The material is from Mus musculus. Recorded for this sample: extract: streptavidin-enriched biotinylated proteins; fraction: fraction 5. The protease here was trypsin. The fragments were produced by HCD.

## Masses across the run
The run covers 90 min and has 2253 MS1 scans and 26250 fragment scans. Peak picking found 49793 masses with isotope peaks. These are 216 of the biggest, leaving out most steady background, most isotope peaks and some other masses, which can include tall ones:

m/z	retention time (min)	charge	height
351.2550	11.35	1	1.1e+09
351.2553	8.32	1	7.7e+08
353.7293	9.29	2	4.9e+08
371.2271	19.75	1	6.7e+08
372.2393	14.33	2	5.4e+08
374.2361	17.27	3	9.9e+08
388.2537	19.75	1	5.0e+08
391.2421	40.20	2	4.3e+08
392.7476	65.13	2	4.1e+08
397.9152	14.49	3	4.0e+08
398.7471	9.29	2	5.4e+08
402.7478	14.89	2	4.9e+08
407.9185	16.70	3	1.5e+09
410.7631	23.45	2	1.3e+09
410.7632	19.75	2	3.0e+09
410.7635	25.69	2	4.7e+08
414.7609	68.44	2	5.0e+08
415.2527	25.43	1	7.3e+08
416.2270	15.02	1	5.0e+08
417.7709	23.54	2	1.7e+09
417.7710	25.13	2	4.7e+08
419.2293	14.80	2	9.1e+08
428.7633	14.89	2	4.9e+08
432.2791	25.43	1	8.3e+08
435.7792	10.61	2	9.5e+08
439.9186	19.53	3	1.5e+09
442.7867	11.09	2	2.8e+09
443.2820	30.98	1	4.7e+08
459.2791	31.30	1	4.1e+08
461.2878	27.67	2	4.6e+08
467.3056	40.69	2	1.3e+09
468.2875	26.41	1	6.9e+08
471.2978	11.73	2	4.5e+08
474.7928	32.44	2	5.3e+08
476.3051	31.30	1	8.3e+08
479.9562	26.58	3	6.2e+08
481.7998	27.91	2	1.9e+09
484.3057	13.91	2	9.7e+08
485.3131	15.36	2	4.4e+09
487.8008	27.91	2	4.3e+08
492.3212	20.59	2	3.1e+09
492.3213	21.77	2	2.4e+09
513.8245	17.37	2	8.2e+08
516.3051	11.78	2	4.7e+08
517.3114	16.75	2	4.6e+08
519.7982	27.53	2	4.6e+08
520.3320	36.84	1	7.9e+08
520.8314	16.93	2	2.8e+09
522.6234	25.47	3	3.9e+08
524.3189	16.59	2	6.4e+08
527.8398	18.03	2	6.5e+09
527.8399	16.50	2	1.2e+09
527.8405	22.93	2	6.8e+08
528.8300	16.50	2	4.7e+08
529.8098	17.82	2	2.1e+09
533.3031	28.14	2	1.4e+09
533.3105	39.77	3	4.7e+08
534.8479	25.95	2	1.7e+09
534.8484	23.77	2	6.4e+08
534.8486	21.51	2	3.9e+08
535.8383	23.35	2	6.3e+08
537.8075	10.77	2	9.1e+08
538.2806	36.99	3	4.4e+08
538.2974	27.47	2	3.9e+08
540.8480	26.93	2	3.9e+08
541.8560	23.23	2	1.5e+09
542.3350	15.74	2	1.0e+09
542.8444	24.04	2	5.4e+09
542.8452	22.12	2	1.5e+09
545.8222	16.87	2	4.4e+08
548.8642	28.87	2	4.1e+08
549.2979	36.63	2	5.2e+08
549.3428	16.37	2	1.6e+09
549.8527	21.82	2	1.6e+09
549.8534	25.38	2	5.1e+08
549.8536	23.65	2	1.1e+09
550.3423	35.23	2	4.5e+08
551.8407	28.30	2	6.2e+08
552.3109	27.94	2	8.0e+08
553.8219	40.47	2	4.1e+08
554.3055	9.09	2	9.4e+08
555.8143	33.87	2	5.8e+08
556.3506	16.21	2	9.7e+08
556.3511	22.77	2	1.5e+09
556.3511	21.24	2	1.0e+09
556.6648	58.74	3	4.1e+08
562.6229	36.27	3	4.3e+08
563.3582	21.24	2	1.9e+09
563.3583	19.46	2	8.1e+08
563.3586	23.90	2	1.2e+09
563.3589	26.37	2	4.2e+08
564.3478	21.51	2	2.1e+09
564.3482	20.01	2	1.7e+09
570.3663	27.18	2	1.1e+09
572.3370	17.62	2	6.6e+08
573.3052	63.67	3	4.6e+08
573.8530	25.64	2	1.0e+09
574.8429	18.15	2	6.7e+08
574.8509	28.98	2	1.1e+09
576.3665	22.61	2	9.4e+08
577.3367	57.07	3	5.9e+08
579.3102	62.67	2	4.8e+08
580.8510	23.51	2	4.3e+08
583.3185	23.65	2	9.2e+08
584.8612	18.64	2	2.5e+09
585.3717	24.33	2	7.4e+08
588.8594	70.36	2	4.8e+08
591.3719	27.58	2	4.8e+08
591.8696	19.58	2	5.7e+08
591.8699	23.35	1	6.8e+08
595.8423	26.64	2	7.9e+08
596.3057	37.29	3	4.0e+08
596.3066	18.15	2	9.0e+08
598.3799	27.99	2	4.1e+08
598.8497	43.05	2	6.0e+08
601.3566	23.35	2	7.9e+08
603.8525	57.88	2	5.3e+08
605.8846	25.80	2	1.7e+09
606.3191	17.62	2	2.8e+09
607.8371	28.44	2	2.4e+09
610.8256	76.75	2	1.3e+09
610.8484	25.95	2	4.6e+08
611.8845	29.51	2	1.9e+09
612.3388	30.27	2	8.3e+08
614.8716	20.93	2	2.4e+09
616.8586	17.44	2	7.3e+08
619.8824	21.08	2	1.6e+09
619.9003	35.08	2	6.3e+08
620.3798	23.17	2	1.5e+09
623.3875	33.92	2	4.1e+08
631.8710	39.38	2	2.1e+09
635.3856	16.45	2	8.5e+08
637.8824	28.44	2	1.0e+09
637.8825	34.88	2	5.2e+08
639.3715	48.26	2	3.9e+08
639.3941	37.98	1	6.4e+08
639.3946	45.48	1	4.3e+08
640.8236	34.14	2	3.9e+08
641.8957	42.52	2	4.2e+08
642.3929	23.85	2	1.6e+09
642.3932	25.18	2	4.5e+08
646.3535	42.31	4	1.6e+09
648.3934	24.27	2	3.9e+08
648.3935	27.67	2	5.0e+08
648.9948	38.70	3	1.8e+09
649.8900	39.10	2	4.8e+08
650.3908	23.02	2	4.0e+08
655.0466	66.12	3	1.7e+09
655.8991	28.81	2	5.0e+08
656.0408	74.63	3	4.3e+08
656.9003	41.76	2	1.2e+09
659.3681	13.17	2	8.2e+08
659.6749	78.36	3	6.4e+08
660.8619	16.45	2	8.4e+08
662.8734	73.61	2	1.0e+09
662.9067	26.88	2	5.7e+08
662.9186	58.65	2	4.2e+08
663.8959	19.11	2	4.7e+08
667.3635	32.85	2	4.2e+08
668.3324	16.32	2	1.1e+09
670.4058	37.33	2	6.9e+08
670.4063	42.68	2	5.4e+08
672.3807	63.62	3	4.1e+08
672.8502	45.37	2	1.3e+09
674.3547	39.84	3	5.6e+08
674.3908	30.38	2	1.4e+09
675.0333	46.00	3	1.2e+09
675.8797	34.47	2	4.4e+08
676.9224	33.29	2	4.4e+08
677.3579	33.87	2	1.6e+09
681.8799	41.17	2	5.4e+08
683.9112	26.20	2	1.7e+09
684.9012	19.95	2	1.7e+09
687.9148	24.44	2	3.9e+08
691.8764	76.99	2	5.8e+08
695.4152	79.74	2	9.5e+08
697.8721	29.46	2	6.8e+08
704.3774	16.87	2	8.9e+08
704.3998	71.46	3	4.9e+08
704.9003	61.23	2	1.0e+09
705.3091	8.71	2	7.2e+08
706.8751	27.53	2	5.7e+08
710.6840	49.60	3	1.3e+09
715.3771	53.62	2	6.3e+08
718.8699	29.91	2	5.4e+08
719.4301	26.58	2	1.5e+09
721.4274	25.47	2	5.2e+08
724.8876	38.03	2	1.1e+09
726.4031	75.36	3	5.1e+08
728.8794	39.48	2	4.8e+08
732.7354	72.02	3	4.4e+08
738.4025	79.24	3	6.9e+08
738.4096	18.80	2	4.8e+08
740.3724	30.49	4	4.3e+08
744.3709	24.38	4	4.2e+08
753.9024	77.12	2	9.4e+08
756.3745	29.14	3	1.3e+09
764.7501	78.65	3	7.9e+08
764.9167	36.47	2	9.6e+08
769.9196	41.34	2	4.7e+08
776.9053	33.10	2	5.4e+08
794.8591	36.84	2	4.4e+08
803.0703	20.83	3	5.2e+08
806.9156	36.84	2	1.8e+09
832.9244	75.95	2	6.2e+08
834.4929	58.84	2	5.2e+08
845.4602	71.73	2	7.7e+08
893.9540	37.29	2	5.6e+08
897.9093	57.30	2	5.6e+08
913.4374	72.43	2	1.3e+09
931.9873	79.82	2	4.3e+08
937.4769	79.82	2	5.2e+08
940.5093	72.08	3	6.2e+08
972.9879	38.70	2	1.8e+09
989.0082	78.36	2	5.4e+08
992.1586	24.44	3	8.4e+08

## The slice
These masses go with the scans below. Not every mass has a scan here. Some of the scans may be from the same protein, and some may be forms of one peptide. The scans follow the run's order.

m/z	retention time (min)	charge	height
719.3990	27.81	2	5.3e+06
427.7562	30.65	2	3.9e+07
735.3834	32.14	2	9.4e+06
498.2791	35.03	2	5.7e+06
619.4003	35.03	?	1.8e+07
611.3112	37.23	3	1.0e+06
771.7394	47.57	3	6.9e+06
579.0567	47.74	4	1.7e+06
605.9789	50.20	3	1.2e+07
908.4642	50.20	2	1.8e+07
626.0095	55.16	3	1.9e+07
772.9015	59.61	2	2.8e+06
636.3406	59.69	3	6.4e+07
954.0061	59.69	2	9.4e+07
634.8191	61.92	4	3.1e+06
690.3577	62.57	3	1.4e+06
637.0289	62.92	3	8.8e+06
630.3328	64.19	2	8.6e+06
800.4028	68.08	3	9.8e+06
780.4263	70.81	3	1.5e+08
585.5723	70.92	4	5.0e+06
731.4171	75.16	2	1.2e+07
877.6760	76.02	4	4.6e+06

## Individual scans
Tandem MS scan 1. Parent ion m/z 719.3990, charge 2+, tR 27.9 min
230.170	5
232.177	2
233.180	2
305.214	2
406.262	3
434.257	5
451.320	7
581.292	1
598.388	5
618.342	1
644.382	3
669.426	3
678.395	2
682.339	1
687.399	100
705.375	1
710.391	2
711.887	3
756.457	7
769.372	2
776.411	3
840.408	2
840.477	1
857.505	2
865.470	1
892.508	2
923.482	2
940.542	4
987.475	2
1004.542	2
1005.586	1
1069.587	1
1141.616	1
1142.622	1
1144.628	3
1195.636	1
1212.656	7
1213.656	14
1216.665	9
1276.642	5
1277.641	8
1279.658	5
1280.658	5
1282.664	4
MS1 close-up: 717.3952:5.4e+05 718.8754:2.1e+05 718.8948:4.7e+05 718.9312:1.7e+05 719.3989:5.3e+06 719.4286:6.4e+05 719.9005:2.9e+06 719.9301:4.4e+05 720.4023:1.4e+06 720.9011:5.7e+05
First choice: [+304.2071]-EM[+15.9949]TSAFK[+304.2071]
Reliability: 99%
Competing matches: none found
From: Methylcrotonoyl-CoA carboxylase subunit alpha, mitochondrial (Mccc1, Q99MR8)
Ions assigned: 305.214 -> intact tag; 406.262 -> a1; 434.257 -> b1; 451.320 -> y1; 581.292 -> b2; 598.388 -> y2; 618.342 -> b3-CH4SO; 669.426 -> y3; 682.339 -> b3; 687.399 -> prec-CH4SO²⁺; 705.375 -> b4-CH4SO; 710.391 -> prec-H2O²⁺; 756.457 -> y4; 769.372 -> b4; 776.411 -> b5-CH4SO; 840.408 -> b5; 840.477 -> y5-NH3; 857.505 -> y5; 923.482 -> b6-CH4SO; 940.542 -> y6-CH4SO; 987.475 -> b6; 1004.542 -> y6

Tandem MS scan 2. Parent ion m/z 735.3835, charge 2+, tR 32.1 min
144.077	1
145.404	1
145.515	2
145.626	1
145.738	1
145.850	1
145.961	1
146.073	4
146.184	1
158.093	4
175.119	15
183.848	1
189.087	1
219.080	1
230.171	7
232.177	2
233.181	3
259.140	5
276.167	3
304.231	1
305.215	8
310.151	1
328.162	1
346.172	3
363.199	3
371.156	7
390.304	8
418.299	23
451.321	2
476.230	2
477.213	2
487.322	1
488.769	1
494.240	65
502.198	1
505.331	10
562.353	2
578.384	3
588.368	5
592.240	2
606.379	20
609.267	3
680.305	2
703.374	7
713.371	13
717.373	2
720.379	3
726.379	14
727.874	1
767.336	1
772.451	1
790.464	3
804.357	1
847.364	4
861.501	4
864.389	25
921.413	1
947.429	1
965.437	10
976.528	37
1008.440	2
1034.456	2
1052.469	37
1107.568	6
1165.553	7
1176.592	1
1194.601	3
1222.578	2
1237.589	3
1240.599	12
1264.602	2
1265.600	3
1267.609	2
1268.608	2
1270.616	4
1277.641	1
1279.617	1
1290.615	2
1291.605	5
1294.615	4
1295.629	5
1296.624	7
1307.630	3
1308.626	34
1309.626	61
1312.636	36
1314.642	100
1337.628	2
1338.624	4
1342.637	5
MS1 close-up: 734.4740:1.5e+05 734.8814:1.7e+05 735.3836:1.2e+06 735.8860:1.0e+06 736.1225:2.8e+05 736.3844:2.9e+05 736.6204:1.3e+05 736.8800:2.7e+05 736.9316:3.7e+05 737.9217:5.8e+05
First choice: [+304.2071]-LSTPSADMSTR
Reliability: 99%
Competing matches: none found
From: Methylcrotonoyl-CoA carboxylase subunit alpha, mitochondrial (Mccc1, Q99MR8)
Ions assigned: 158.093 -> y1-NH3; 175.119 -> y1; 189.087 -> internal-ST; 219.080 -> internal-MS; 259.140 -> y2-NH3; 276.167 -> y2; 305.215 -> intact tag; 346.172 -> y3-NH3; 363.199 -> y3; 371.156 -> internal-PSAD; 390.304 -> a1; 418.299 -> b1; 476.230 -> y4-H2O; 477.213 -> y4-NH3; 487.322 -> b2-H2O; 494.240 -> y4; 502.198 -> internal-PSADM; 505.331 -> b2; 578.384 -> a3; 588.368 -> b3-H2O; 592.240 -> y5-NH3; 606.379 -> b3; 609.267 -> y5; 680.305 -> y6; 726.379 -> prec-H2O²⁺; 767.336 -> y7; 772.451 -> b5-H2O; 790.464 -> b5; 847.364 -> y8-NH3; 861.501 -> b6; 864.389 -> y8; 947.429 -> y9-H2O; 965.437 -> y9; 976.528 -> b7; 1034.456 -> y10-H2O; 1052.469 -> y10; 1107.568 -> b8; 1176.592 -> b9-H2O; 1194.601 -> b9; 1277.641 -> b10-H2O

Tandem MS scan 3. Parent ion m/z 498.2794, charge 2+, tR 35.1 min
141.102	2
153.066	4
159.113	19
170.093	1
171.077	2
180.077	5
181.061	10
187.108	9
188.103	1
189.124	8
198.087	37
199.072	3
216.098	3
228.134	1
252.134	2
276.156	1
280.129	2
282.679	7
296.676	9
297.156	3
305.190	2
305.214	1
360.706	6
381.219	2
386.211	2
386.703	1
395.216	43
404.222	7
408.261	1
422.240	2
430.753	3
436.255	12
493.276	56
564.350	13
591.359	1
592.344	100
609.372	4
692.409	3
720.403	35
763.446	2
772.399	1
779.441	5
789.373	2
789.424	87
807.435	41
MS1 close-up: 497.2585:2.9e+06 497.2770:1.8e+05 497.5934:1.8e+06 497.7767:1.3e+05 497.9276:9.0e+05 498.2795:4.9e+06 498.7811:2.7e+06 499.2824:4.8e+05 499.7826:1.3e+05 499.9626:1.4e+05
First choice: [+304.2071]-MGVQSVA
Reliability: 95%
Competing matches: none found
From: Methylcrotonoyl-CoA carboxylase subunit alpha, mitochondrial (Mccc1, Q99MR8)
Ions assigned: 159.113 -> internal-SV-CO; 187.108 -> internal-SV; 188.103 -> internal-QS-CO; 189.124 -> y2; 198.087 -> internal-QS-H2O; 216.098 -> internal-QS; 228.134 -> internal-VQ; 276.156 -> y3; 305.214 -> intact tag; 408.261 -> a1; 436.255 -> b1; 493.276 -> b2; 564.350 -> a3; 592.344 -> b3; 692.409 -> a4; 720.403 -> b4; 779.441 -> a5; 789.424 -> b5-H2O; 807.435 -> b5

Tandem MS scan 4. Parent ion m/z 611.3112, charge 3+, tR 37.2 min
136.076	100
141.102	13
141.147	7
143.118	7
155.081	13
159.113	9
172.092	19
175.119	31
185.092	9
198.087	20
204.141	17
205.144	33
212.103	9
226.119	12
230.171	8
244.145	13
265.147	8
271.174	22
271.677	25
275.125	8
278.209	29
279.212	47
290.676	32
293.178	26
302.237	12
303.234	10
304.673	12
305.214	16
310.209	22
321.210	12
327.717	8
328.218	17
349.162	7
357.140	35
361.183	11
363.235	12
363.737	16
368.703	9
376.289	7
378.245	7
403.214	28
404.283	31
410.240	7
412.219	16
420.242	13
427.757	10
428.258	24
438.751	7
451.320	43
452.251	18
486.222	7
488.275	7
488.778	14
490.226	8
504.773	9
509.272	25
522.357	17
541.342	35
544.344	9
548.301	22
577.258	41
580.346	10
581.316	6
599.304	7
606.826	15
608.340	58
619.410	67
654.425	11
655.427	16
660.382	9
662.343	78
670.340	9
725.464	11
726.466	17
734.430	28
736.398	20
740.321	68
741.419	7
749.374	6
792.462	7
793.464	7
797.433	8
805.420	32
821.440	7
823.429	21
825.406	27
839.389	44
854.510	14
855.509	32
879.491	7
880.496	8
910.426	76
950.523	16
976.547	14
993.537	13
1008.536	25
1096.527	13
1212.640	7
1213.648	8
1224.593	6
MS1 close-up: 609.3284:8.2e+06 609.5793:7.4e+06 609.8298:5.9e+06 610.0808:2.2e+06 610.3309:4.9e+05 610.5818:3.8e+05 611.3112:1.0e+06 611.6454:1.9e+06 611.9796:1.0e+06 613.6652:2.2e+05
First choice: [+304.2071]-M[+15.9949]GVQSVAVYSEADR
Reliability: 99%
Competing matches: none found
From: Methylcrotonoyl-CoA carboxylase subunit alpha, mitochondrial (Mccc1, Q99MR8)
Ions assigned: 136.076 -> Y immonium; 172.092 -> y3-H2O²⁺; 175.119 -> y1; 305.214 -> intact tag; 361.183 -> y3; 452.251 -> b1; 490.226 -> y4; 509.272 -> b2; 544.344 -> b3-CH4SO; 577.258 -> y5; 580.346 -> a3; 608.340 -> b3; 736.398 -> b4; 740.321 -> y6; 805.420 -> b5-H2O; 823.429 -> b5; 839.389 -> y7; 910.426 -> y8; 993.537 -> b7; 1096.527 -> y10; 1224.593 -> y11

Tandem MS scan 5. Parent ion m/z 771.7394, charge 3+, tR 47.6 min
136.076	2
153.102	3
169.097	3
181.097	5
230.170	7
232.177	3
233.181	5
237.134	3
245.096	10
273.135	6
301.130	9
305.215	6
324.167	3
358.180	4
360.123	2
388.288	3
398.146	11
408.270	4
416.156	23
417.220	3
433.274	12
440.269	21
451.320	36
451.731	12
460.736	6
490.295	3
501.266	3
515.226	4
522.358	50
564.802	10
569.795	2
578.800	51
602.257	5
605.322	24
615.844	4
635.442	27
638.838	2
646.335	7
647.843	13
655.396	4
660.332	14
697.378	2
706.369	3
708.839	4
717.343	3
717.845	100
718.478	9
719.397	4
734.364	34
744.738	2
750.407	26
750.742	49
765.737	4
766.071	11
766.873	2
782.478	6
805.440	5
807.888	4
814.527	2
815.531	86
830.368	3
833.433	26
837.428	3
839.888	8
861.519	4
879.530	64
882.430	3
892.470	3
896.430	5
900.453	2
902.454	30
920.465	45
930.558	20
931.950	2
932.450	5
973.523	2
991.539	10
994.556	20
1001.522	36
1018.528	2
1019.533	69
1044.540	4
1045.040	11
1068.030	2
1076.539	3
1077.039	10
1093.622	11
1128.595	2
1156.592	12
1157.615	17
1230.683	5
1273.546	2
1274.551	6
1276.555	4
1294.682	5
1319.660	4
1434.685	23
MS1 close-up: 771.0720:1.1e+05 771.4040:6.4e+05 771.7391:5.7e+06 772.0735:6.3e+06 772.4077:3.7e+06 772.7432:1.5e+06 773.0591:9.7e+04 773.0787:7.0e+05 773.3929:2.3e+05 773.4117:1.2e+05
First choice: [+304.2071]-QGDEVSVHYDPM[+15.9949]IAK[+304.2071]
Reliability: 99%
Competing matches: none found
From: Methylcrotonoyl-CoA carboxylase subunit alpha, mitochondrial (Mccc1, Q99MR8)
Ions assigned: 136.076 -> Y immonium; 237.134 -> internal-VH; 245.096 -> internal-PM[+15.9949]; 273.135 -> internal-HY-CO; 301.130 -> internal-HY; 305.215 -> intact tag; 324.167 -> internal-SVH; 358.180 -> internal-PM[+15.9949]I; 360.123 -> internal-DPM[+15.9949]; 408.270 -> y5-CH4SO²⁺; 416.156 -> internal-HYD; 433.274 -> b1; 440.269 -> y5²⁺; 451.320 -> y1; 490.295 -> b2; 515.226 -> internal-VHYD; 522.358 -> y2; 569.795 -> b8-H2O²⁺; 578.800 -> b8²⁺; 605.322 -> b3; 615.844 -> y8-CH4SO²⁺; 635.442 -> y3; 638.838 -> y8-H2O²⁺; 647.843 -> y8²⁺; 660.332 -> b9²⁺; 697.378 -> y9²⁺; 706.369 -> a4; 708.839 -> b10-H2O²⁺; 717.343 -> b4-NH3; 717.845 -> b10²⁺; 718.478 -> y4-CH4SO; 734.364 -> b4; 750.407 -> prec-CH4SO³⁺; 750.742 -> prec-CH4SO³⁺+i; 765.737 -> prec-H2O³⁺; 766.071 -> prec-NH3³⁺; 782.478 -> y4; 805.440 -> a5; 815.531 -> y5-CH4SO; 833.433 -> b5; 839.888 -> b12²⁺; 879.530 -> y5; 892.470 -> a6; 896.430 -> b13²⁺; 902.454 -> b6-H2O; 920.465 -> b6; 930.558 -> y6-CH4SO; 931.950 -> b14²⁺; 991.539 -> a7; 994.556 -> y6; 1001.522 -> b7-H2O; 1019.533 -> b7; 1093.622 -> y7-CH4SO; 1128.595 -> a8; 1156.592 -> b8; 1157.615 -> y7; 1230.683 -> y8-CH4SO; 1294.682 -> y8; 1319.660 -> b9; 1434.685 -> b10

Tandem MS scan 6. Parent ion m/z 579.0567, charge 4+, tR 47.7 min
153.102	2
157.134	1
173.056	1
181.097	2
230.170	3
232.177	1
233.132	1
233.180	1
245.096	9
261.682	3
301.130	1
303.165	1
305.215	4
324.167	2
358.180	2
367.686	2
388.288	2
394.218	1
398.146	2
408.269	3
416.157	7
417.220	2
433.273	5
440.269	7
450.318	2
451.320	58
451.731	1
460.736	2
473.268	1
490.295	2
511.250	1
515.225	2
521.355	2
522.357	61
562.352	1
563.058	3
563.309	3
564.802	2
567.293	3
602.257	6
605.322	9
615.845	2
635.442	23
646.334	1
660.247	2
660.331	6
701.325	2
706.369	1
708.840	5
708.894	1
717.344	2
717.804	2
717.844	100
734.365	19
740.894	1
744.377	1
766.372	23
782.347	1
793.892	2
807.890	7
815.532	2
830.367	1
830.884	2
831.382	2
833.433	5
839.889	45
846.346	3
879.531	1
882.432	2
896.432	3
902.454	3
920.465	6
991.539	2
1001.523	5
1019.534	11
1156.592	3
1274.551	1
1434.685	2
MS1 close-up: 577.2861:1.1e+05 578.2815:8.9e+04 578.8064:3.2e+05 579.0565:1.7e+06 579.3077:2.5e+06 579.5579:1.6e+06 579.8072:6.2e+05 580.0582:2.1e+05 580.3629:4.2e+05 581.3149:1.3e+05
The same neutral mass as scan 5, in a different charge state and at about the same time. Recurring here: scan 5's b10²⁺, b12²⁺, b13²⁺, y1, y2, y3, y5 and y5²⁺.
First choice: [+304.2071]-QGDEVSVHYDPM[+15.9949]IAK[+304.2071]
Reliability: 99%
Competing matches: none found
From: Methylcrotonoyl-CoA carboxylase subunit alpha, mitochondrial (Mccc1, Q99MR8)
Ions assigned: 173.056 -> internal-GD; 245.096 -> internal-PM[+15.9949]; 261.682 -> y2²⁺; 301.130 -> internal-HY; 305.215 -> intact tag; 324.167 -> internal-SVH; 358.180 -> internal-PM[+15.9949]I; 408.269 -> y5-CH4SO²⁺; 416.157 -> internal-HYD; 433.273 -> b1; 440.269 -> y5²⁺; 451.320 -> y1; 473.268 -> b2-NH3; 490.295 -> b2; 515.225 -> internal-VHYD; 522.357 -> y2; 563.058 -> prec-CH4SO⁴⁺; 563.309 -> prec-CH4SO⁴⁺+i; 605.322 -> b3; 635.442 -> y3; 660.331 -> b9²⁺; 706.369 -> a4; 708.840 -> b10-H2O²⁺; 708.894 -> y10-CH4SO²⁺; 717.344 -> b4-NH3; 717.844 -> b10²⁺; 734.365 -> b4; 740.894 -> y10²⁺; 766.372 -> b11²⁺; 815.532 -> y5-CH4SO; 830.884 -> b12-H2O²⁺; 831.382 -> b12-NH3²⁺; 833.433 -> b5; 839.889 -> b12²⁺; 879.531 -> y5; 896.432 -> b13²⁺; 902.454 -> b6-H2O; 920.465 -> b6; 991.539 -> a7; 1001.523 -> b7-H2O; 1019.534 -> b7; 1156.592 -> b8; 1434.685 -> b10

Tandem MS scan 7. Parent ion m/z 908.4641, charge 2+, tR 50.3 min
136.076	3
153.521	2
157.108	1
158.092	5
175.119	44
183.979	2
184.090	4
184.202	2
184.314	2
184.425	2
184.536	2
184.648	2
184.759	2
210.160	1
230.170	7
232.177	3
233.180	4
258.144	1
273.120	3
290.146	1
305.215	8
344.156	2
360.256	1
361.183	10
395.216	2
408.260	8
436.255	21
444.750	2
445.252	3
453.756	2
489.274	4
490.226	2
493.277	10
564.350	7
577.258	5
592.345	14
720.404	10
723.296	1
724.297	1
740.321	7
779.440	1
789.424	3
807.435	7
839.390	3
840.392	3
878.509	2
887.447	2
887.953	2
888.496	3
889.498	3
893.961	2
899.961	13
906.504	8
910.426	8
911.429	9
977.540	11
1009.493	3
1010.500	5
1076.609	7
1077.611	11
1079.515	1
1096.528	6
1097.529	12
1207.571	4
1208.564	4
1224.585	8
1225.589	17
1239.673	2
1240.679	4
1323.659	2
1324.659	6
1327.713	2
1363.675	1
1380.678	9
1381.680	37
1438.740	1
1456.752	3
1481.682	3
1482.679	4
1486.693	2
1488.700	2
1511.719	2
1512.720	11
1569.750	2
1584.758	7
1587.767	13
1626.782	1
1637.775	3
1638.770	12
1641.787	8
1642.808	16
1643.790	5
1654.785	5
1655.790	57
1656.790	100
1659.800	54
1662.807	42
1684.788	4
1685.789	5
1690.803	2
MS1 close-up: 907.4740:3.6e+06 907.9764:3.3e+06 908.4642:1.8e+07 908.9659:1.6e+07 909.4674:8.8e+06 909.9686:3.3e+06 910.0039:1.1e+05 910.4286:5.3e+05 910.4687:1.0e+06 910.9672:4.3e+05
Against scan 4, the neutral mass is about 16.00 Da lighter. The peaks in common include that scan's y3, y4, y5, y6, y7, y8, y10 and y11. Moved by the same mass: that scan's b1 to 436.255, b2 to 493.277, b3 to 592.345, b4 to 720.404, b5 to 807.435.
First choice: [+304.2071]-MGVQSVAVYSEADR
Reliability: 99%
Competing matches: none found
From: Methylcrotonoyl-CoA carboxylase subunit alpha, mitochondrial (Mccc1, Q99MR8)
Ions assigned: 136.076 -> Y immonium; 157.108 -> y1-H2O; 158.092 -> y1-NH3; 175.119 -> y1; 258.144 -> internal-SVA; 273.120 -> y2-NH3; 290.146 -> y2; 305.215 -> intact tag; 344.156 -> y3-NH3; 361.183 -> y3; 408.260 -> a1; 436.255 -> b1; 490.226 -> y4; 493.277 -> b2; 564.350 -> a3; 577.258 -> y5; 592.345 -> b3; 720.404 -> b4; 723.296 -> y6-NH3; 740.321 -> y6; 779.440 -> a5; 789.424 -> b5-H2O; 807.435 -> b5; 839.390 -> y7; 840.392 -> y7+i; 878.509 -> a6; 888.496 -> b6-H2O; 889.498 -> b6-H2O+i; 899.961 -> prec-NH3²⁺; 906.504 -> b6; 910.426 -> y8; 911.429 -> y8+i; 977.540 -> b7; 1009.493 -> y9; 1076.609 -> b8; 1096.528 -> y10; 1224.585 -> y11; 1239.673 -> b9; 1323.659 -> y12; 1380.678 -> y13

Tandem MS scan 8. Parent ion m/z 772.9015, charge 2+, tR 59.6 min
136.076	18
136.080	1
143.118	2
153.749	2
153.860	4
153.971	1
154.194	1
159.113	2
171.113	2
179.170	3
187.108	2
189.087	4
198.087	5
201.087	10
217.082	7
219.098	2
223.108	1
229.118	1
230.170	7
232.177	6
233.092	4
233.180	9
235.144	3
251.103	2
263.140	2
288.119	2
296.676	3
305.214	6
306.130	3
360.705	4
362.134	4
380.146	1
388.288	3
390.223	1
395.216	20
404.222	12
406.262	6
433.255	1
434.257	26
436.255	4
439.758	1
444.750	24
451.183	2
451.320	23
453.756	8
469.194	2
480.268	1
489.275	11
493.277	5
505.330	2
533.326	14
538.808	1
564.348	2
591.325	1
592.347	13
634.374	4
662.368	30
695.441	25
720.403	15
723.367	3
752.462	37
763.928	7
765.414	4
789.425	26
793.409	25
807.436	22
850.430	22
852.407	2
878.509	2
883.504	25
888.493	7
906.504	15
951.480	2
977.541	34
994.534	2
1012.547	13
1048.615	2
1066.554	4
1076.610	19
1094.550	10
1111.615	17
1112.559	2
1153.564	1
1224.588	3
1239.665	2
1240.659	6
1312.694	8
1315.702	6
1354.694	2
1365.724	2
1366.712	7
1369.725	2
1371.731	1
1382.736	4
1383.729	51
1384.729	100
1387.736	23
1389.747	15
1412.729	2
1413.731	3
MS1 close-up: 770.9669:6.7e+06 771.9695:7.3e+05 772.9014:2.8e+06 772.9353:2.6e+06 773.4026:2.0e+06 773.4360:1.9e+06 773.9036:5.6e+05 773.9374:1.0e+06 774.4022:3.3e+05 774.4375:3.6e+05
Against scan 7, this peptide measures about 271.13 Da lighter. Recurring here: scan 7's b2, b3, b4, b5, b6, b7, b8 and b9. Shifted by that mass: scan 7's y4 to 219.098 (y2 here), y5 to 306.130 (y3 here), y6 to 469.194 (y4 here).
First choice: [+304.2071]-MGVQSVAVYSEA
Reliability: 99%
Competing matches: none found
From: Methylcrotonoyl-CoA carboxylase subunit alpha, mitochondrial (Mccc1, Q99MR8)
Ions assigned: 136.076 -> Y immonium; 201.087 -> y2-H2O; 219.098 -> y2; 288.119 -> y3-H2O; 305.214 -> intact tag; 306.130 -> y3; 362.134 -> internal-YSE-H2O; 380.146 -> internal-YSE; 436.255 -> b1; 451.183 -> y4-H2O; 469.194 -> y4; 493.277 -> b2; 564.348 -> a3; 592.347 -> b3; 720.403 -> b4; 789.425 -> b5-H2O; 807.436 -> b5; 878.509 -> a6; 888.493 -> b6-H2O; 906.504 -> b6; 977.541 -> b7; 1048.615 -> a8; 1076.610 -> b8; 1239.665 -> b9

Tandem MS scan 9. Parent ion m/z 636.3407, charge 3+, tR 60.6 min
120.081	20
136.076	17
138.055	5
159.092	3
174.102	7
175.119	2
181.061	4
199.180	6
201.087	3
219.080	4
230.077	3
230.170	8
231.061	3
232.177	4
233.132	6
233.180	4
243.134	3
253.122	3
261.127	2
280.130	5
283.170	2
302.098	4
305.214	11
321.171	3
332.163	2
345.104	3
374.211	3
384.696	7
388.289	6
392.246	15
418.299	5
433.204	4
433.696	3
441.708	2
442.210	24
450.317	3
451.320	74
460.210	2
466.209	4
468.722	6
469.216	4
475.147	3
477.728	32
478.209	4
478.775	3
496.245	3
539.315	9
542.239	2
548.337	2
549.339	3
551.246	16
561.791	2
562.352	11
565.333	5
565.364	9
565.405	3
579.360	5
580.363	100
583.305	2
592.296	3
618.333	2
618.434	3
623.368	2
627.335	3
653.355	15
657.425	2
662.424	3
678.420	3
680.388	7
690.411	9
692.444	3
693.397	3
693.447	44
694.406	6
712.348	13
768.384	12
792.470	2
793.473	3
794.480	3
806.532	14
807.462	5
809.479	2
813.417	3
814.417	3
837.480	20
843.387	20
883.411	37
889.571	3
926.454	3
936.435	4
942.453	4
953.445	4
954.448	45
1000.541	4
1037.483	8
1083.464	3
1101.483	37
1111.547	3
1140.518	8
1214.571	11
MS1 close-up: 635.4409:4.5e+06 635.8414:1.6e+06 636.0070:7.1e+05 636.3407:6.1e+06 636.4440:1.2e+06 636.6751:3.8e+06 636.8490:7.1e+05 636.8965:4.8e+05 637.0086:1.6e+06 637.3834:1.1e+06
First choice: [+304.2071]-SFNDDAM[+15.9949]LIEK[+304.2071]
Reliability: 99%
Competing matches: none found
From: Methylcrotonoyl-CoA carboxylase subunit alpha, mitochondrial (Mccc1, Q99MR8)
Ions assigned: 120.081 -> F immonium; 219.080 -> internal-AM[+15.9949]; 230.077 -> internal-ND; 231.061 -> internal-DD; 233.132 -> internal-M[+15.9949]L-CO; 243.134 -> internal-IE; 261.127 -> internal-M[+15.9949]L; 302.098 -> internal-DDA; 305.214 -> intact tag; 332.163 -> internal-AM[+15.9949]L; 345.104 -> internal-NDD; 374.211 -> internal-M[+15.9949]LI; 392.246 -> b1; 451.320 -> y1; 539.315 -> b2; 562.352 -> y2-H2O; 580.363 -> y2; 653.355 -> b3; 693.447 -> y3; 768.384 -> b4; 806.532 -> y4; 883.411 -> b5; 889.571 -> y5-CH4SO; 926.454 -> a6; 936.435 -> b6-H2O; 954.448 -> b6; 1037.483 -> b7-CH4SO; 1083.464 -> b7-H2O; 1101.483 -> b7; 1214.571 -> b8

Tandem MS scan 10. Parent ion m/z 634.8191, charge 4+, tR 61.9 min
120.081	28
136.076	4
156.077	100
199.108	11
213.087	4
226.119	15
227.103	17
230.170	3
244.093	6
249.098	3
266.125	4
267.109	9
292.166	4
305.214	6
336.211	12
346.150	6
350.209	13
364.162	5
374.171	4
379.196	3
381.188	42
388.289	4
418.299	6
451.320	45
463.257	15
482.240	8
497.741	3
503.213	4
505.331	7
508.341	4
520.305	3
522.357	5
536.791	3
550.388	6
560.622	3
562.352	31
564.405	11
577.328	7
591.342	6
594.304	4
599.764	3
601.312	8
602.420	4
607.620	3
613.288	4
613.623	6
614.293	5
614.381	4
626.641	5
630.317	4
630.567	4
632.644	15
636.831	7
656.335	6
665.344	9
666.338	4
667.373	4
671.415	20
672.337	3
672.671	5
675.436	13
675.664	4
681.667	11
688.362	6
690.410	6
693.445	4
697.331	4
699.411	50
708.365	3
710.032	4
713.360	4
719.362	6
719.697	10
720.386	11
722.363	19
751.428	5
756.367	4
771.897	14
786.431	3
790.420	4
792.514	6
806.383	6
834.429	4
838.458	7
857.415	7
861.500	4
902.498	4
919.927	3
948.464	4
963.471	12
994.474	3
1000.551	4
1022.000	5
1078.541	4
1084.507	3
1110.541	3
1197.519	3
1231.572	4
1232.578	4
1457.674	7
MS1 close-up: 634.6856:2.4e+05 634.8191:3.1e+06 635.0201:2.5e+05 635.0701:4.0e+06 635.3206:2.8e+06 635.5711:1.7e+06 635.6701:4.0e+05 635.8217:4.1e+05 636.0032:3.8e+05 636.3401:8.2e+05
First choice: [+304.2071]-LSGHPEFEAGNVHTDFIPQH
Reliability: 99%
Competing matches: none found
From: Methylcrotonoyl-CoA carboxylase subunit alpha, mitochondrial (Mccc1, Q99MR8)
Ions assigned: 120.081 -> F immonium; 156.077 -> y1; 199.108 -> internal-PE-CO; 226.119 -> internal-PQ; 227.103 -> internal-PE; 266.125 -> y2-H2O; 267.109 -> y2-NH3; 305.214 -> intact tag; 350.209 -> b4²⁺; 364.162 -> y3-NH3; 374.171 -> internal-PEF; 381.188 -> y3; 418.299 -> b1; 463.257 -> b6²⁺; 497.741 -> y8²⁺; 503.213 -> internal-PEFE; 505.331 -> b2; 536.791 -> b7²⁺; 560.622 -> b13³⁺; 562.352 -> b3; 594.304 -> b14³⁺; 601.312 -> b8²⁺; 613.288 -> y16³⁺; 613.623 -> y16³⁺+i; 630.317 -> prec-H2O⁴⁺; 630.567 -> prec-NH3⁴⁺; 632.644 -> b15³⁺; 636.831 -> b9²⁺; 656.335 -> b10-H2O²⁺; 665.344 -> b10²⁺; 671.415 -> a4; 681.667 -> b16³⁺; 699.411 -> b4; 713.360 -> b11-H2O²⁺; 719.362 -> b17³⁺; 719.697 -> b17³⁺+i; 722.363 -> b11²⁺; 756.367 -> y6; 771.897 -> b12²⁺; 806.383 -> y14²⁺; 857.415 -> y7; 948.464 -> b15²⁺; 994.474 -> y8; 1022.000 -> b16²⁺; 1078.541 -> b17²⁺

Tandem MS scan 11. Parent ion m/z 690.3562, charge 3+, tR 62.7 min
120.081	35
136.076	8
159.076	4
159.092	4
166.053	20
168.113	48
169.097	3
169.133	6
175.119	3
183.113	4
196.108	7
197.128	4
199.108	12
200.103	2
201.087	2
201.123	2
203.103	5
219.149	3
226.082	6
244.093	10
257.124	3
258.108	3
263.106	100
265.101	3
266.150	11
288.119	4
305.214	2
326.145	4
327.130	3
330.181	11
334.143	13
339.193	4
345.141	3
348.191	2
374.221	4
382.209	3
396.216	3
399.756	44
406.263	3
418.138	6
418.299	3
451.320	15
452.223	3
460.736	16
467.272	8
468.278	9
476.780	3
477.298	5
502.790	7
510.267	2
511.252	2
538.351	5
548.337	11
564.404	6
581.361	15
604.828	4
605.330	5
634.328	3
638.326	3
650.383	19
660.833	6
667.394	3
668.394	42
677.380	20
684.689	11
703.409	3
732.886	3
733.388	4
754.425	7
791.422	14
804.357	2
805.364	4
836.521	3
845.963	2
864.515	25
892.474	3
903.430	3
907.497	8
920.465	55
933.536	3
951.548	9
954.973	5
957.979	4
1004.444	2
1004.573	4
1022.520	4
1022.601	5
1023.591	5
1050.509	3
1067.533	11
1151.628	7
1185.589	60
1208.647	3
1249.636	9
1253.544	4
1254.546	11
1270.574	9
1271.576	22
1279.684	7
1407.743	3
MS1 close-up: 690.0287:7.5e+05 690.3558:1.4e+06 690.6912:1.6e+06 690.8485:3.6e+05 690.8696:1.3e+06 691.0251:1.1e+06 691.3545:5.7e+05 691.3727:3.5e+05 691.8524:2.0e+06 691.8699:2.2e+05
First choice: [+304.2071]-YLSPVSAEGAQGGTIAPM[+15.9949]
Reliability: 98%
Competing matches: none found
From: Methylcrotonoyl-CoA carboxylase subunit alpha, mitochondrial (Mccc1, Q99MR8)
Ions assigned: 136.076 -> Y immonium; 166.053 -> y1; 199.108 -> y2-CH4SO; 257.124 -> internal-GAQ; 258.108 -> internal-AEG; 263.106 -> y2; 288.119 -> internal-SAE; 305.214 -> intact tag; 334.143 -> y3; 345.141 -> internal-SAEG; 468.278 -> b1; 581.361 -> b2; 650.383 -> b3-H2O; 668.394 -> b3; 836.521 -> a5; 864.515 -> b5; 933.536 -> b6-H2O; 951.548 -> b6; 1004.573 -> b7-H2O; 1151.628 -> b8; 1208.647 -> b9; 1279.684 -> b10; 1407.743 -> b11

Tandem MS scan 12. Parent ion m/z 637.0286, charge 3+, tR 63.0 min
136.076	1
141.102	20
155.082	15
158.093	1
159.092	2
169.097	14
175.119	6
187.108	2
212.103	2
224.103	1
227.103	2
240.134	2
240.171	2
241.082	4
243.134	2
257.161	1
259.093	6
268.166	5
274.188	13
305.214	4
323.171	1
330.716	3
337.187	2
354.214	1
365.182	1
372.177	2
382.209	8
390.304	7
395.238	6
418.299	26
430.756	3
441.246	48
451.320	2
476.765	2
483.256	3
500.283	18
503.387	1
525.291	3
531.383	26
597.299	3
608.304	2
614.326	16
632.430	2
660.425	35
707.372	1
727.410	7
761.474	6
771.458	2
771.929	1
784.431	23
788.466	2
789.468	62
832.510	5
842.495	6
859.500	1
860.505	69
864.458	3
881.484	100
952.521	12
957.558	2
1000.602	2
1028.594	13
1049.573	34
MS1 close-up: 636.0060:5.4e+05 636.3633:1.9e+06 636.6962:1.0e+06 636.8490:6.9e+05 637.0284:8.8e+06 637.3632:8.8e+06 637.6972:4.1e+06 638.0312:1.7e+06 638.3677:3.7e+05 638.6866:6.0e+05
First choice: [+304.2071]-IIEEAPAPGINPEVR
Reliability: 99%
Competing matches: none found
From: Methylcrotonoyl-CoA carboxylase subunit alpha, mitochondrial (Mccc1, Q99MR8)
Ions assigned: 141.102 -> internal-AP-CO; 155.082 -> internal-PG; 158.093 -> y1-NH3; 169.097 -> internal-AP; 175.119 -> y1; 212.103 -> internal-NP; 227.103 -> internal-PE; 240.134 -> internal-APA; 241.082 -> internal-EE-H2O; 243.134 -> internal-IE; 257.161 -> y2-NH3; 259.093 -> internal-EE; 268.166 -> internal-PGI; 274.188 -> y2; 305.214 -> intact tag; 323.171 -> internal-PAPG; 337.187 -> internal-APAP; 372.177 -> internal-IEE; 382.209 -> internal-PGIN; 390.304 -> a1; 418.299 -> b1; 441.246 -> y8²⁺; 476.765 -> y9²⁺; 483.256 -> y4-NH3; 500.283 -> y4; 503.387 -> a2; 525.291 -> y10²⁺; 531.383 -> b2; 597.299 -> y5-NH3; 608.304 -> internal-PGINPE; 614.326 -> y5; 632.430 -> a3; 660.425 -> b3; 727.410 -> y6; 761.474 -> a4; 771.458 -> b4-H2O; 784.431 -> y7; 789.468 -> b4; 832.510 -> a5; 842.495 -> b5-H2O; 860.505 -> b5; 864.458 -> y8-NH3; 881.484 -> y8; 952.521 -> y9; 957.558 -> b6; 1000.602 -> a7; 1028.594 -> b7; 1049.573 -> y10

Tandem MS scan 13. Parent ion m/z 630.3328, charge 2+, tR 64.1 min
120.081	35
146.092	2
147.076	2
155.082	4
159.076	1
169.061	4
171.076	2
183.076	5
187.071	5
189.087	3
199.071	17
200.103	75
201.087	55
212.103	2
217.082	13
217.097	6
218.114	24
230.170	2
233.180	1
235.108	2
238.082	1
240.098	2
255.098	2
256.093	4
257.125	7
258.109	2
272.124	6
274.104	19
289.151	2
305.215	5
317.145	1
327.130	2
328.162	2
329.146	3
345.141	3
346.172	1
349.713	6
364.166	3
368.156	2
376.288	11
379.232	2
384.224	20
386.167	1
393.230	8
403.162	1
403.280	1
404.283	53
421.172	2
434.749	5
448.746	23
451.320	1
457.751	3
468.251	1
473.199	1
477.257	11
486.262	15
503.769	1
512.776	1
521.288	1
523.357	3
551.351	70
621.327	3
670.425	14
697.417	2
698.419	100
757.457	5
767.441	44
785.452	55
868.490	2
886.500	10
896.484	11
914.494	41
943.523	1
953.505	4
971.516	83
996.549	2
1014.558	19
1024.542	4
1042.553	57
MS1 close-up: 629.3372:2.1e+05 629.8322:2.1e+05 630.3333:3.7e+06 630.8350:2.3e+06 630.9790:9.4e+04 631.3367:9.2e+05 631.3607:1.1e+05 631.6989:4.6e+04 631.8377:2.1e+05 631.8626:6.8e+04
First choice: [+304.2071]-VFFSEGAQA
Reliability: 99%
Competing matches: none found
From: Methylcrotonoyl-CoA carboxylase subunit alpha, mitochondrial (Mccc1, Q99MR8)
Ions assigned: 120.081 -> F immonium; 159.076 -> internal-EG-CO; 169.061 -> internal-EG-H2O; 187.071 -> internal-EG; 189.087 -> internal-SE-CO; 199.071 -> internal-SE-H2O; 200.103 -> y2-H2O; 201.087 -> y2-NH3; 217.082 -> internal-SE; 217.097 -> internal-FS-H2O; 218.114 -> y2; 235.108 -> internal-FS; 240.098 -> internal-EGA-H2O; 256.093 -> internal-SEG-H2O; 257.125 -> internal-GAQ; 258.109 -> internal-EGA; 272.124 -> y3-NH3; 274.104 -> internal-SEG; 289.151 -> y3; 305.215 -> intact tag; 328.162 -> y4-H2O; 329.146 -> y4-NH3; 345.141 -> internal-SEGA; 346.172 -> y4; 376.288 -> a1; 386.167 -> internal-EGAQ; 404.283 -> b1; 421.172 -> internal-FSEG; 523.357 -> a2; 551.351 -> b2; 621.327 -> prec-H2O²⁺; 670.425 -> a3; 698.419 -> b3; 757.457 -> a4; 767.441 -> b4-H2O; 785.452 -> b4; 886.500 -> a5; 896.484 -> b5-H2O; 914.494 -> b5; 943.523 -> a6; 953.505 -> b6-H2O; 971.516 -> b6; 1014.558 -> a7; 1024.542 -> b7-H2O; 1042.553 -> b7

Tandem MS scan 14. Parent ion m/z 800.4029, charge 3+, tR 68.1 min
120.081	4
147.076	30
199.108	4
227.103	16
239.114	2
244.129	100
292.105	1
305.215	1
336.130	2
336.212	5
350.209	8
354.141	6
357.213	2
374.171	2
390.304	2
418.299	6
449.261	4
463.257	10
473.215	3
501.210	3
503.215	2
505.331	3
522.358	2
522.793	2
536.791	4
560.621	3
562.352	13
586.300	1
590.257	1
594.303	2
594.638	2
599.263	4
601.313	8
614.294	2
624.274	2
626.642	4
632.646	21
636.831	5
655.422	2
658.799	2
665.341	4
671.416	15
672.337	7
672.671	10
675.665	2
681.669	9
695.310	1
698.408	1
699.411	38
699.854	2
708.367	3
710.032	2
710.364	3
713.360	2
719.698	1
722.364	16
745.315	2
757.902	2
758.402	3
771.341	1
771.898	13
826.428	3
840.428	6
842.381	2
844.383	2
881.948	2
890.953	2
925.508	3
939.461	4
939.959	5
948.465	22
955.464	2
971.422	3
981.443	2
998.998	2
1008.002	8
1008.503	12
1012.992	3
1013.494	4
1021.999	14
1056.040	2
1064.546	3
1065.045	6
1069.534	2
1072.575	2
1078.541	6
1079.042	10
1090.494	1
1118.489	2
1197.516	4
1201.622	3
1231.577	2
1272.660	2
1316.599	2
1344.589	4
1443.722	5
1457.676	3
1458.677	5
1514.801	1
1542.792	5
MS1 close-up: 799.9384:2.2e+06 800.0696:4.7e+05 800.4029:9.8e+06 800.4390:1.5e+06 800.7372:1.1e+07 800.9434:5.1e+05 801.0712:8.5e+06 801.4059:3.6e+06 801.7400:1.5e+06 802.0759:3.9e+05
Compared with scan 10, the neutral mass is about 137.06 Da lighter. Recurring here: that scan's b8²⁺, b9²⁺, b10²⁺, b11²⁺, b12²⁺, b15²⁺, b16²⁺ and b17²⁺. Moved by the same mass: that scan's y3 to 244.129 (y2 here).
First choice: [+304.2071]-LSGHPEFEAGNVHTDFIPQ
Reliability: 99%
Competing matches: none found
From: Methylcrotonoyl-CoA carboxylase subunit alpha, mitochondrial (Mccc1, Q99MR8)
Ions assigned: 120.081 -> F immonium; 147.076 -> y1; 227.103 -> y2-NH3; 239.114 -> internal-HT; 244.129 -> y2; 305.215 -> intact tag; 336.130 -> internal-HTD-H2O; 350.209 -> b4²⁺; 354.141 -> internal-HTD; 357.213 -> y3; 374.171 -> internal-PEF; 390.304 -> a1; 418.299 -> b1; 463.257 -> b6²⁺; 501.210 -> internal-HTDF; 503.215 -> internal-PEFE; 505.331 -> b2; 536.791 -> b7²⁺; 562.352 -> b3; 601.313 -> b8²⁺; 636.831 -> b9²⁺; 665.341 -> b10²⁺; 671.416 -> a4; 699.411 -> b4; 713.360 -> b11-H2O²⁺; 722.364 -> b11²⁺; 771.898 -> b12²⁺; 840.428 -> b13²⁺; 842.381 -> y15-NH3²⁺; 881.948 -> b14-H2O²⁺; 890.953 -> b14²⁺; 925.508 -> b6; 939.461 -> y8-NH3; 939.959 -> b15-NH3²⁺; 948.465 -> b15²⁺; 1012.992 -> b16-H2O²⁺; 1013.494 -> b16-NH3²⁺; 1021.999 -> b16²⁺; 1069.534 -> b17-H2O²⁺; 1072.575 -> b7; 1078.541 -> b17²⁺; 1079.042 -> b17²⁺+i; 1201.622 -> b8; 1272.660 -> b9; 1443.722 -> b11; 1457.676 -> y13-NH3; 1458.677 -> y13-NH3+i; 1514.801 -> a12; 1542.792 -> b12

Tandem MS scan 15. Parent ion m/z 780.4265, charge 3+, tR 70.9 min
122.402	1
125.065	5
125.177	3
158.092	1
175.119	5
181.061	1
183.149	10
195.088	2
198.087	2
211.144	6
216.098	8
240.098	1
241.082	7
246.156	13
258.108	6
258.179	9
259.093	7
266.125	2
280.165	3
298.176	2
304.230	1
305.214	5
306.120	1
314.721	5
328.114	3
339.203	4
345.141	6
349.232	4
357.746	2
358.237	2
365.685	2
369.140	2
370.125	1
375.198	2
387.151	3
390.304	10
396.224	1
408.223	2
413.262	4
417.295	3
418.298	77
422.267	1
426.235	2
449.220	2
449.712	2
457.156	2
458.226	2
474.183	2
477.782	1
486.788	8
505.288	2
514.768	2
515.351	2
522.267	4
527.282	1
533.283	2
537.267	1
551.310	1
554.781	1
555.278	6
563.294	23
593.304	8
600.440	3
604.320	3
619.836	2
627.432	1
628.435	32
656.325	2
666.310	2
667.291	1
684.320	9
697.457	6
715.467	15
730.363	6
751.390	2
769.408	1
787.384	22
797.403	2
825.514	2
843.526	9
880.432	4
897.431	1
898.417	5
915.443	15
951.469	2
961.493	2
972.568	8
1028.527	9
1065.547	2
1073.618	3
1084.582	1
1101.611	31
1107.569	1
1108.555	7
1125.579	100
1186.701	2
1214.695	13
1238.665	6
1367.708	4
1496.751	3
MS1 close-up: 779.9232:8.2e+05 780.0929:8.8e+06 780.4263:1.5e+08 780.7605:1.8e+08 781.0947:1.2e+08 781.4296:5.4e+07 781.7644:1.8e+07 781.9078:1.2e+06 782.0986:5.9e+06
First choice: [+304.2071]-IPLSQEEIPLQGHAFEAR
Reliability: 99%
Competing matches: none found
From: Methylcrotonoyl-CoA carboxylase subunit alpha, mitochondrial (Mccc1, Q99MR8)
Ions assigned: 158.092 -> y1-NH3; 175.119 -> y1; 183.149 -> internal-PL-CO; 195.088 -> internal-GH; 198.087 -> internal-SQ-H2O; 211.144 -> internal-PL; 216.098 -> internal-SQ; 240.098 -> internal-QE-H2O; 241.082 -> internal-EE-H2O; 246.156 -> y2; 258.108 -> internal-QE; 259.093 -> internal-EE; 266.125 -> internal-GHA; 280.165 -> internal-PLS-H2O; 298.176 -> internal-PLS; 305.214 -> intact tag; 339.203 -> internal-PLQ; 345.141 -> internal-SQE; 365.685 -> y6²⁺; 369.140 -> internal-QEE-H2O; 375.198 -> y3; 387.151 -> internal-QEE; 390.304 -> a1; 396.224 -> internal-PLQG; 418.298 -> b1; 426.235 -> internal-PLSQ; 449.220 -> y8-H2O²⁺; 449.712 -> y8-NH3²⁺; 458.226 -> y8²⁺; 474.183 -> internal-SQEE; 514.768 -> y9²⁺; 515.351 -> b2; 522.267 -> y4; 533.283 -> internal-PLQGH; 554.781 -> y10-NH3²⁺; 555.278 -> internal-PLSQE; 563.294 -> y10²⁺; 593.304 -> y5; 600.440 -> a3; 604.320 -> internal-PLQGHA; 619.836 -> y11²⁺; 628.435 -> b3; 684.320 -> internal-PLSQEE; 697.457 -> b4-H2O; 715.467 -> b4; 730.363 -> y6; 787.384 -> y7; 825.514 -> b5-H2O; 843.526 -> b5; 897.431 -> y8-H2O; 898.417 -> y8-NH3; 915.443 -> y8; 961.493 -> y17²⁺; 972.568 -> b6; 1028.527 -> y9; 1073.618 -> a7; 1084.582 -> b7-NH3; 1101.611 -> b7; 1107.569 -> y10-H2O; 1108.555 -> y10-NH3; 1125.579 -> y10; 1186.701 -> a8; 1214.695 -> b8; 1238.665 -> y11; 1367.708 -> y12; 1496.751 -> y13

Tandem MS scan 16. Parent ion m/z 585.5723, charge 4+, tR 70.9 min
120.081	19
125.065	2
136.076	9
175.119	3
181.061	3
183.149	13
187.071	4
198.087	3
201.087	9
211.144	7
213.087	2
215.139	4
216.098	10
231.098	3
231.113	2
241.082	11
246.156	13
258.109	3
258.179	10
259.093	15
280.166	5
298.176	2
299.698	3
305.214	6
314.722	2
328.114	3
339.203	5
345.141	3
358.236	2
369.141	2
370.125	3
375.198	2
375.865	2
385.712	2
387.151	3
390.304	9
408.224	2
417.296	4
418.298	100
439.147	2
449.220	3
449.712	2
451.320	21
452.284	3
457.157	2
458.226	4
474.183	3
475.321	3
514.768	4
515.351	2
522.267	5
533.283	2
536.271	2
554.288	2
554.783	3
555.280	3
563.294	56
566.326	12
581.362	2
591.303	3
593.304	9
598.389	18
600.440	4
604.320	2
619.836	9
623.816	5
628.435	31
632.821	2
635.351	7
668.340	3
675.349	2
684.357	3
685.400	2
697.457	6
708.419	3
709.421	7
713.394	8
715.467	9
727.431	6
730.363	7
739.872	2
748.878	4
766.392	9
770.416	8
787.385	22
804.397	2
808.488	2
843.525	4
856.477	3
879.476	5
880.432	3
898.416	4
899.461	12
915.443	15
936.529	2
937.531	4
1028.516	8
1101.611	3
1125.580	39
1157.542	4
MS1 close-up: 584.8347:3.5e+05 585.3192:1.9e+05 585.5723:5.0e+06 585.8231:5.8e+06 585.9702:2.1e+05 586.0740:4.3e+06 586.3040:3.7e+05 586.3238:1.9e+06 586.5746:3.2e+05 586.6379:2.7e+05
Same neutral mass as scan 15, in a different charge state and at about the same time. Recurring here: scan 15's y6, y7, y8, y8²⁺, y9²⁺, y10, y10²⁺ and y11²⁺.
First choice: [+304.2071]-IPLSQEEIPLQGHAFEAR
Reliability: 99%
Competing matches: none found
From: Methylcrotonoyl-CoA carboxylase subunit alpha, mitochondrial (Mccc1, Q99MR8)
Ions assigned: 120.081 -> F immonium; 175.119 -> y1; 183.149 -> internal-PL-CO; 198.087 -> internal-SQ-H2O; 201.087 -> internal-EA; 211.144 -> internal-PL; 216.098 -> internal-SQ; 231.098 -> internal-EE-CO; 241.082 -> internal-EE-H2O; 246.156 -> y2; 258.109 -> internal-QE; 259.093 -> internal-EE; 280.166 -> internal-PLS-H2O; 298.176 -> internal-PLS; 305.214 -> intact tag; 339.203 -> internal-PLQ; 345.141 -> internal-SQE; 369.141 -> internal-QEE-H2O; 375.198 -> y3; 375.865 -> y10³⁺; 387.151 -> internal-QEE; 390.304 -> a1; 418.298 -> b1; 449.220 -> y8-H2O²⁺; 449.712 -> y8-NH3²⁺; 452.284 -> internal-IPLQ; 458.226 -> y8²⁺; 474.183 -> internal-SQEE; 514.768 -> y9²⁺; 515.351 -> b2; 522.267 -> y4; 533.283 -> internal-PLQGH; 554.288 -> y10-H2O²⁺; 554.783 -> y10-NH3²⁺; 555.280 -> internal-PLSQE; 563.294 -> y10²⁺; 593.304 -> y5; 600.440 -> a3; 604.320 -> internal-PLQGHA; 619.836 -> y11²⁺; 628.435 -> b3; 675.349 -> y12-H2O²⁺; 684.357 -> y12²⁺; 697.457 -> b4-H2O; 715.467 -> b4; 730.363 -> y6; 739.872 -> y13-H2O²⁺; 748.878 -> y13²⁺; 787.385 -> y7; 804.397 -> y14-NH3²⁺; 843.525 -> b5; 898.416 -> y8-NH3; 915.443 -> y8; 1101.611 -> b7; 1125.580 -> y10

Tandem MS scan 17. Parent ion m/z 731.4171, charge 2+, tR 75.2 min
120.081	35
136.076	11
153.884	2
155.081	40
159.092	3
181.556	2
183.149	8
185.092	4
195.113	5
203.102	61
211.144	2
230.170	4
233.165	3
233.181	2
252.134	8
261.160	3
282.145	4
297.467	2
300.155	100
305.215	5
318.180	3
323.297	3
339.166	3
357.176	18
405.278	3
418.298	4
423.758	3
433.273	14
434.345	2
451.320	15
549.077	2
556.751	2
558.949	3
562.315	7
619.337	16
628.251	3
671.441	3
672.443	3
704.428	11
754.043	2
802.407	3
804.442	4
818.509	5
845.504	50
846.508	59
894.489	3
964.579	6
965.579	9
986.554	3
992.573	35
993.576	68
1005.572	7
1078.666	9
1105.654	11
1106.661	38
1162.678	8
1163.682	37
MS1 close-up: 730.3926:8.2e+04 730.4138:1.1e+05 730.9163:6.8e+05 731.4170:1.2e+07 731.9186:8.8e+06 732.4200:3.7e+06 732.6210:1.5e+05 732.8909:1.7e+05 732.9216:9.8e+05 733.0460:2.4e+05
First choice: [+304.2071]-QEGIIFIGPPS
Reliability: 99%
Competing matches: none found
From: Methylcrotonoyl-CoA carboxylase subunit alpha, mitochondrial (Mccc1, Q99MR8)
Ions assigned: 120.081 -> F immonium; 155.081 -> internal-GP; 185.092 -> y2-H2O; 195.113 -> internal-PP; 203.102 -> y2; 233.165 -> internal-IF-CO; 252.134 -> internal-GPP; 261.160 -> internal-IF; 282.145 -> y3-H2O; 300.155 -> y3; 305.215 -> intact tag; 318.180 -> internal-FIG; 339.166 -> y4-H2O; 357.176 -> y4; 405.278 -> a1; 433.273 -> b1; 562.315 -> b2; 619.337 -> b3; 845.504 -> b5; 964.579 -> a6; 992.573 -> b6; 1105.654 -> b7; 1162.678 -> b8

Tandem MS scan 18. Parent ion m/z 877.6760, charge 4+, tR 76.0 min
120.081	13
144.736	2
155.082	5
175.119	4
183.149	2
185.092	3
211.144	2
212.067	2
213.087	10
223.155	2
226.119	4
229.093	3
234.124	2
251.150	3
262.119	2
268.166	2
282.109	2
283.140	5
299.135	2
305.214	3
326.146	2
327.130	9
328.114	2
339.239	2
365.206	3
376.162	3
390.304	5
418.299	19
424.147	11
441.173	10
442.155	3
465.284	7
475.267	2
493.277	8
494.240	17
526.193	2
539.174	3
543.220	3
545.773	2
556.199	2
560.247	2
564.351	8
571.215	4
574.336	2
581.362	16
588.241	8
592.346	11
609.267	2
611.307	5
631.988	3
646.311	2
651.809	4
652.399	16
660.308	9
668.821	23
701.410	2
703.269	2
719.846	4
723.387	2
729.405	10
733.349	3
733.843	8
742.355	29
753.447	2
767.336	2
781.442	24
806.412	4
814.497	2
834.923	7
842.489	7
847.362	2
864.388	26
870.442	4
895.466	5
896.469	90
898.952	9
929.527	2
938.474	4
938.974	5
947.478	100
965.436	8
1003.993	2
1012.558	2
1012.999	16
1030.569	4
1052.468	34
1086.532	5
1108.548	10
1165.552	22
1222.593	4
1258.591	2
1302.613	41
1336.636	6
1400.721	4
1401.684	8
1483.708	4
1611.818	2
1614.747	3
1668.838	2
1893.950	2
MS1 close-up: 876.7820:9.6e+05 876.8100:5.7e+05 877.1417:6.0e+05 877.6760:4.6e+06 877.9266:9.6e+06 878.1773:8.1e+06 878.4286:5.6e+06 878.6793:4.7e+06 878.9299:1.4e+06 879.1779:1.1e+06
Compared with scan 2, this peptide measures about 2037.92 Da heavier. Recurring here: scan 2's b1, y1, y4, y5, y7, y8, y9 and y10.
First choice: [+304.2071]-IYAEDPDNNFMPGAGPLVHLSTPSADMSTR
Reliability: 99%
Competing matches: none found
From: Methylcrotonoyl-CoA carboxylase subunit alpha, mitochondrial (Mccc1, Q99MR8)
Ions assigned: 120.081 -> F immonium; 155.082 -> internal-PG; 175.119 -> y1; 183.149 -> internal-PL-CO; 185.092 -> internal-PS; 211.144 -> internal-PL; 213.087 -> internal-DP; 223.155 -> internal-HL-CO; 226.119 -> internal-PGA; 229.093 -> internal-NN; 234.124 -> internal-NF-CO; 251.150 -> internal-HL; 262.119 -> internal-NF; 268.166 -> internal-GPL; 283.140 -> internal-PGAG; 305.214 -> intact tag; 327.130 -> internal-PDN; 328.114 -> internal-DPD; 376.162 -> internal-NNF; 390.304 -> a1; 418.299 -> b1; 441.173 -> internal-PDNN; 442.155 -> internal-DPDN; 493.277 -> internal-PGAGPL; 494.240 -> y4; 581.362 -> b2; 588.241 -> internal-PDNNF; 609.267 -> y5; 631.988 -> y19³⁺; 651.809 -> y12²⁺; 652.399 -> b3; 753.447 -> a4; 767.336 -> y7; 781.442 -> b4; 806.412 -> y15²⁺; 834.923 -> y16²⁺; 847.362 -> y8-NH3; 864.388 -> y8; 870.442 -> y17²⁺; 896.469 -> b5; 898.952 -> y18²⁺; 938.474 -> y19-H2O²⁺; 938.974 -> y19-NH3²⁺; 947.478 -> y19²⁺; 965.436 -> y9; 1003.993 -> y20-H2O²⁺; 1012.999 -> y20²⁺; 1052.468 -> y10; 1086.532 -> y21²⁺; 1108.548 -> b7; 1165.552 -> y11; 1222.593 -> b8; 1302.613 -> y12; 1336.636 -> b9; 1401.684 -> y13; 1483.708 -> b10; 1611.818 -> y15; 1614.747 -> b11; 1668.838 -> y16; 1893.950 -> y19

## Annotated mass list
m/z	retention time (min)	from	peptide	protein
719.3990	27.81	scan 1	[+304.2071]-EM[+15.9949]TSAFK[+304.2071]	Mccc1
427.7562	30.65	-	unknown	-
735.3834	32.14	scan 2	[+304.2071]-LSTPSADMSTR	Mccc1
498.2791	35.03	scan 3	[+304.2071]-MGVQSVA	Mccc1
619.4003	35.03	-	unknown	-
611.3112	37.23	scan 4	[+304.2071]-M[+15.9949]GVQSVAVYSEADR	Mccc1
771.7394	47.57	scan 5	[+304.2071]-QGDEVSVHYDPM[+15.9949]IAK[+304.2071]	Mccc1
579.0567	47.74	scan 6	[+304.2071]-QGDEVSVHYDPM[+15.9949]IAK[+304.2071]	Mccc1
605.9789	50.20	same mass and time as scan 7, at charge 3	[+304.2071]-MGVQSVAVYSEADR	Mccc1
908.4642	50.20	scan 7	[+304.2071]-MGVQSVAVYSEADR	Mccc1
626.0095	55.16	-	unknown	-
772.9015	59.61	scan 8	[+304.2071]-MGVQSVAVYSEA	Mccc1
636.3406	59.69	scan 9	[+304.2071]-SFNDDAM[+15.9949]LIEK[+304.2071]	Mccc1
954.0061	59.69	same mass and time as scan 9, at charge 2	[+304.2071]-SFNDDAM[+15.9949]LIEK[+304.2071]	Mccc1
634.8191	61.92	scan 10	[+304.2071]-LSGHPEFEAGNVHTDFIPQH	Mccc1
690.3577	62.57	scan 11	[+304.2071]-YLSPVSAEGAQGGTIAPM[+15.9949]	Mccc1
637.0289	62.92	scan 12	[+304.2071]-IIEEAPAPGINPEVR	Mccc1
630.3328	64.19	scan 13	[+304.2071]-VFFSEGAQA	Mccc1
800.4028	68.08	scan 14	[+304.2071]-LSGHPEFEAGNVHTDFIPQ	Mccc1
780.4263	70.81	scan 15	[+304.2071]-IPLSQEEIPLQGHAFEAR	Mccc1
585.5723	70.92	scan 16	[+304.2071]-IPLSQEEIPLQGHAFEAR	Mccc1
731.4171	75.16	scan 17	[+304.2071]-QEGIIFIGPPS	Mccc1
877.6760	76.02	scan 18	[+304.2071]-IYAEDPDNNFMPGAGPLVHLSTPSADMSTR	Mccc1

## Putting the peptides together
- Scans 1, 2, 3, 4, 5, 6, 7, 8, 9, 10, 11, 12, 13, 14, 15, 16, 17 and 18: 15 peptides of Methylcrotonoyl-CoA carboxylase subunit alpha, mitochondrial (Mccc1, Q99MR8). These scans cover residues 67-80, 140-150, 234-244, 281-295, 364-411, 418-432, 469-488, 517-523, 632-649 and 693-701 of its 717 residues.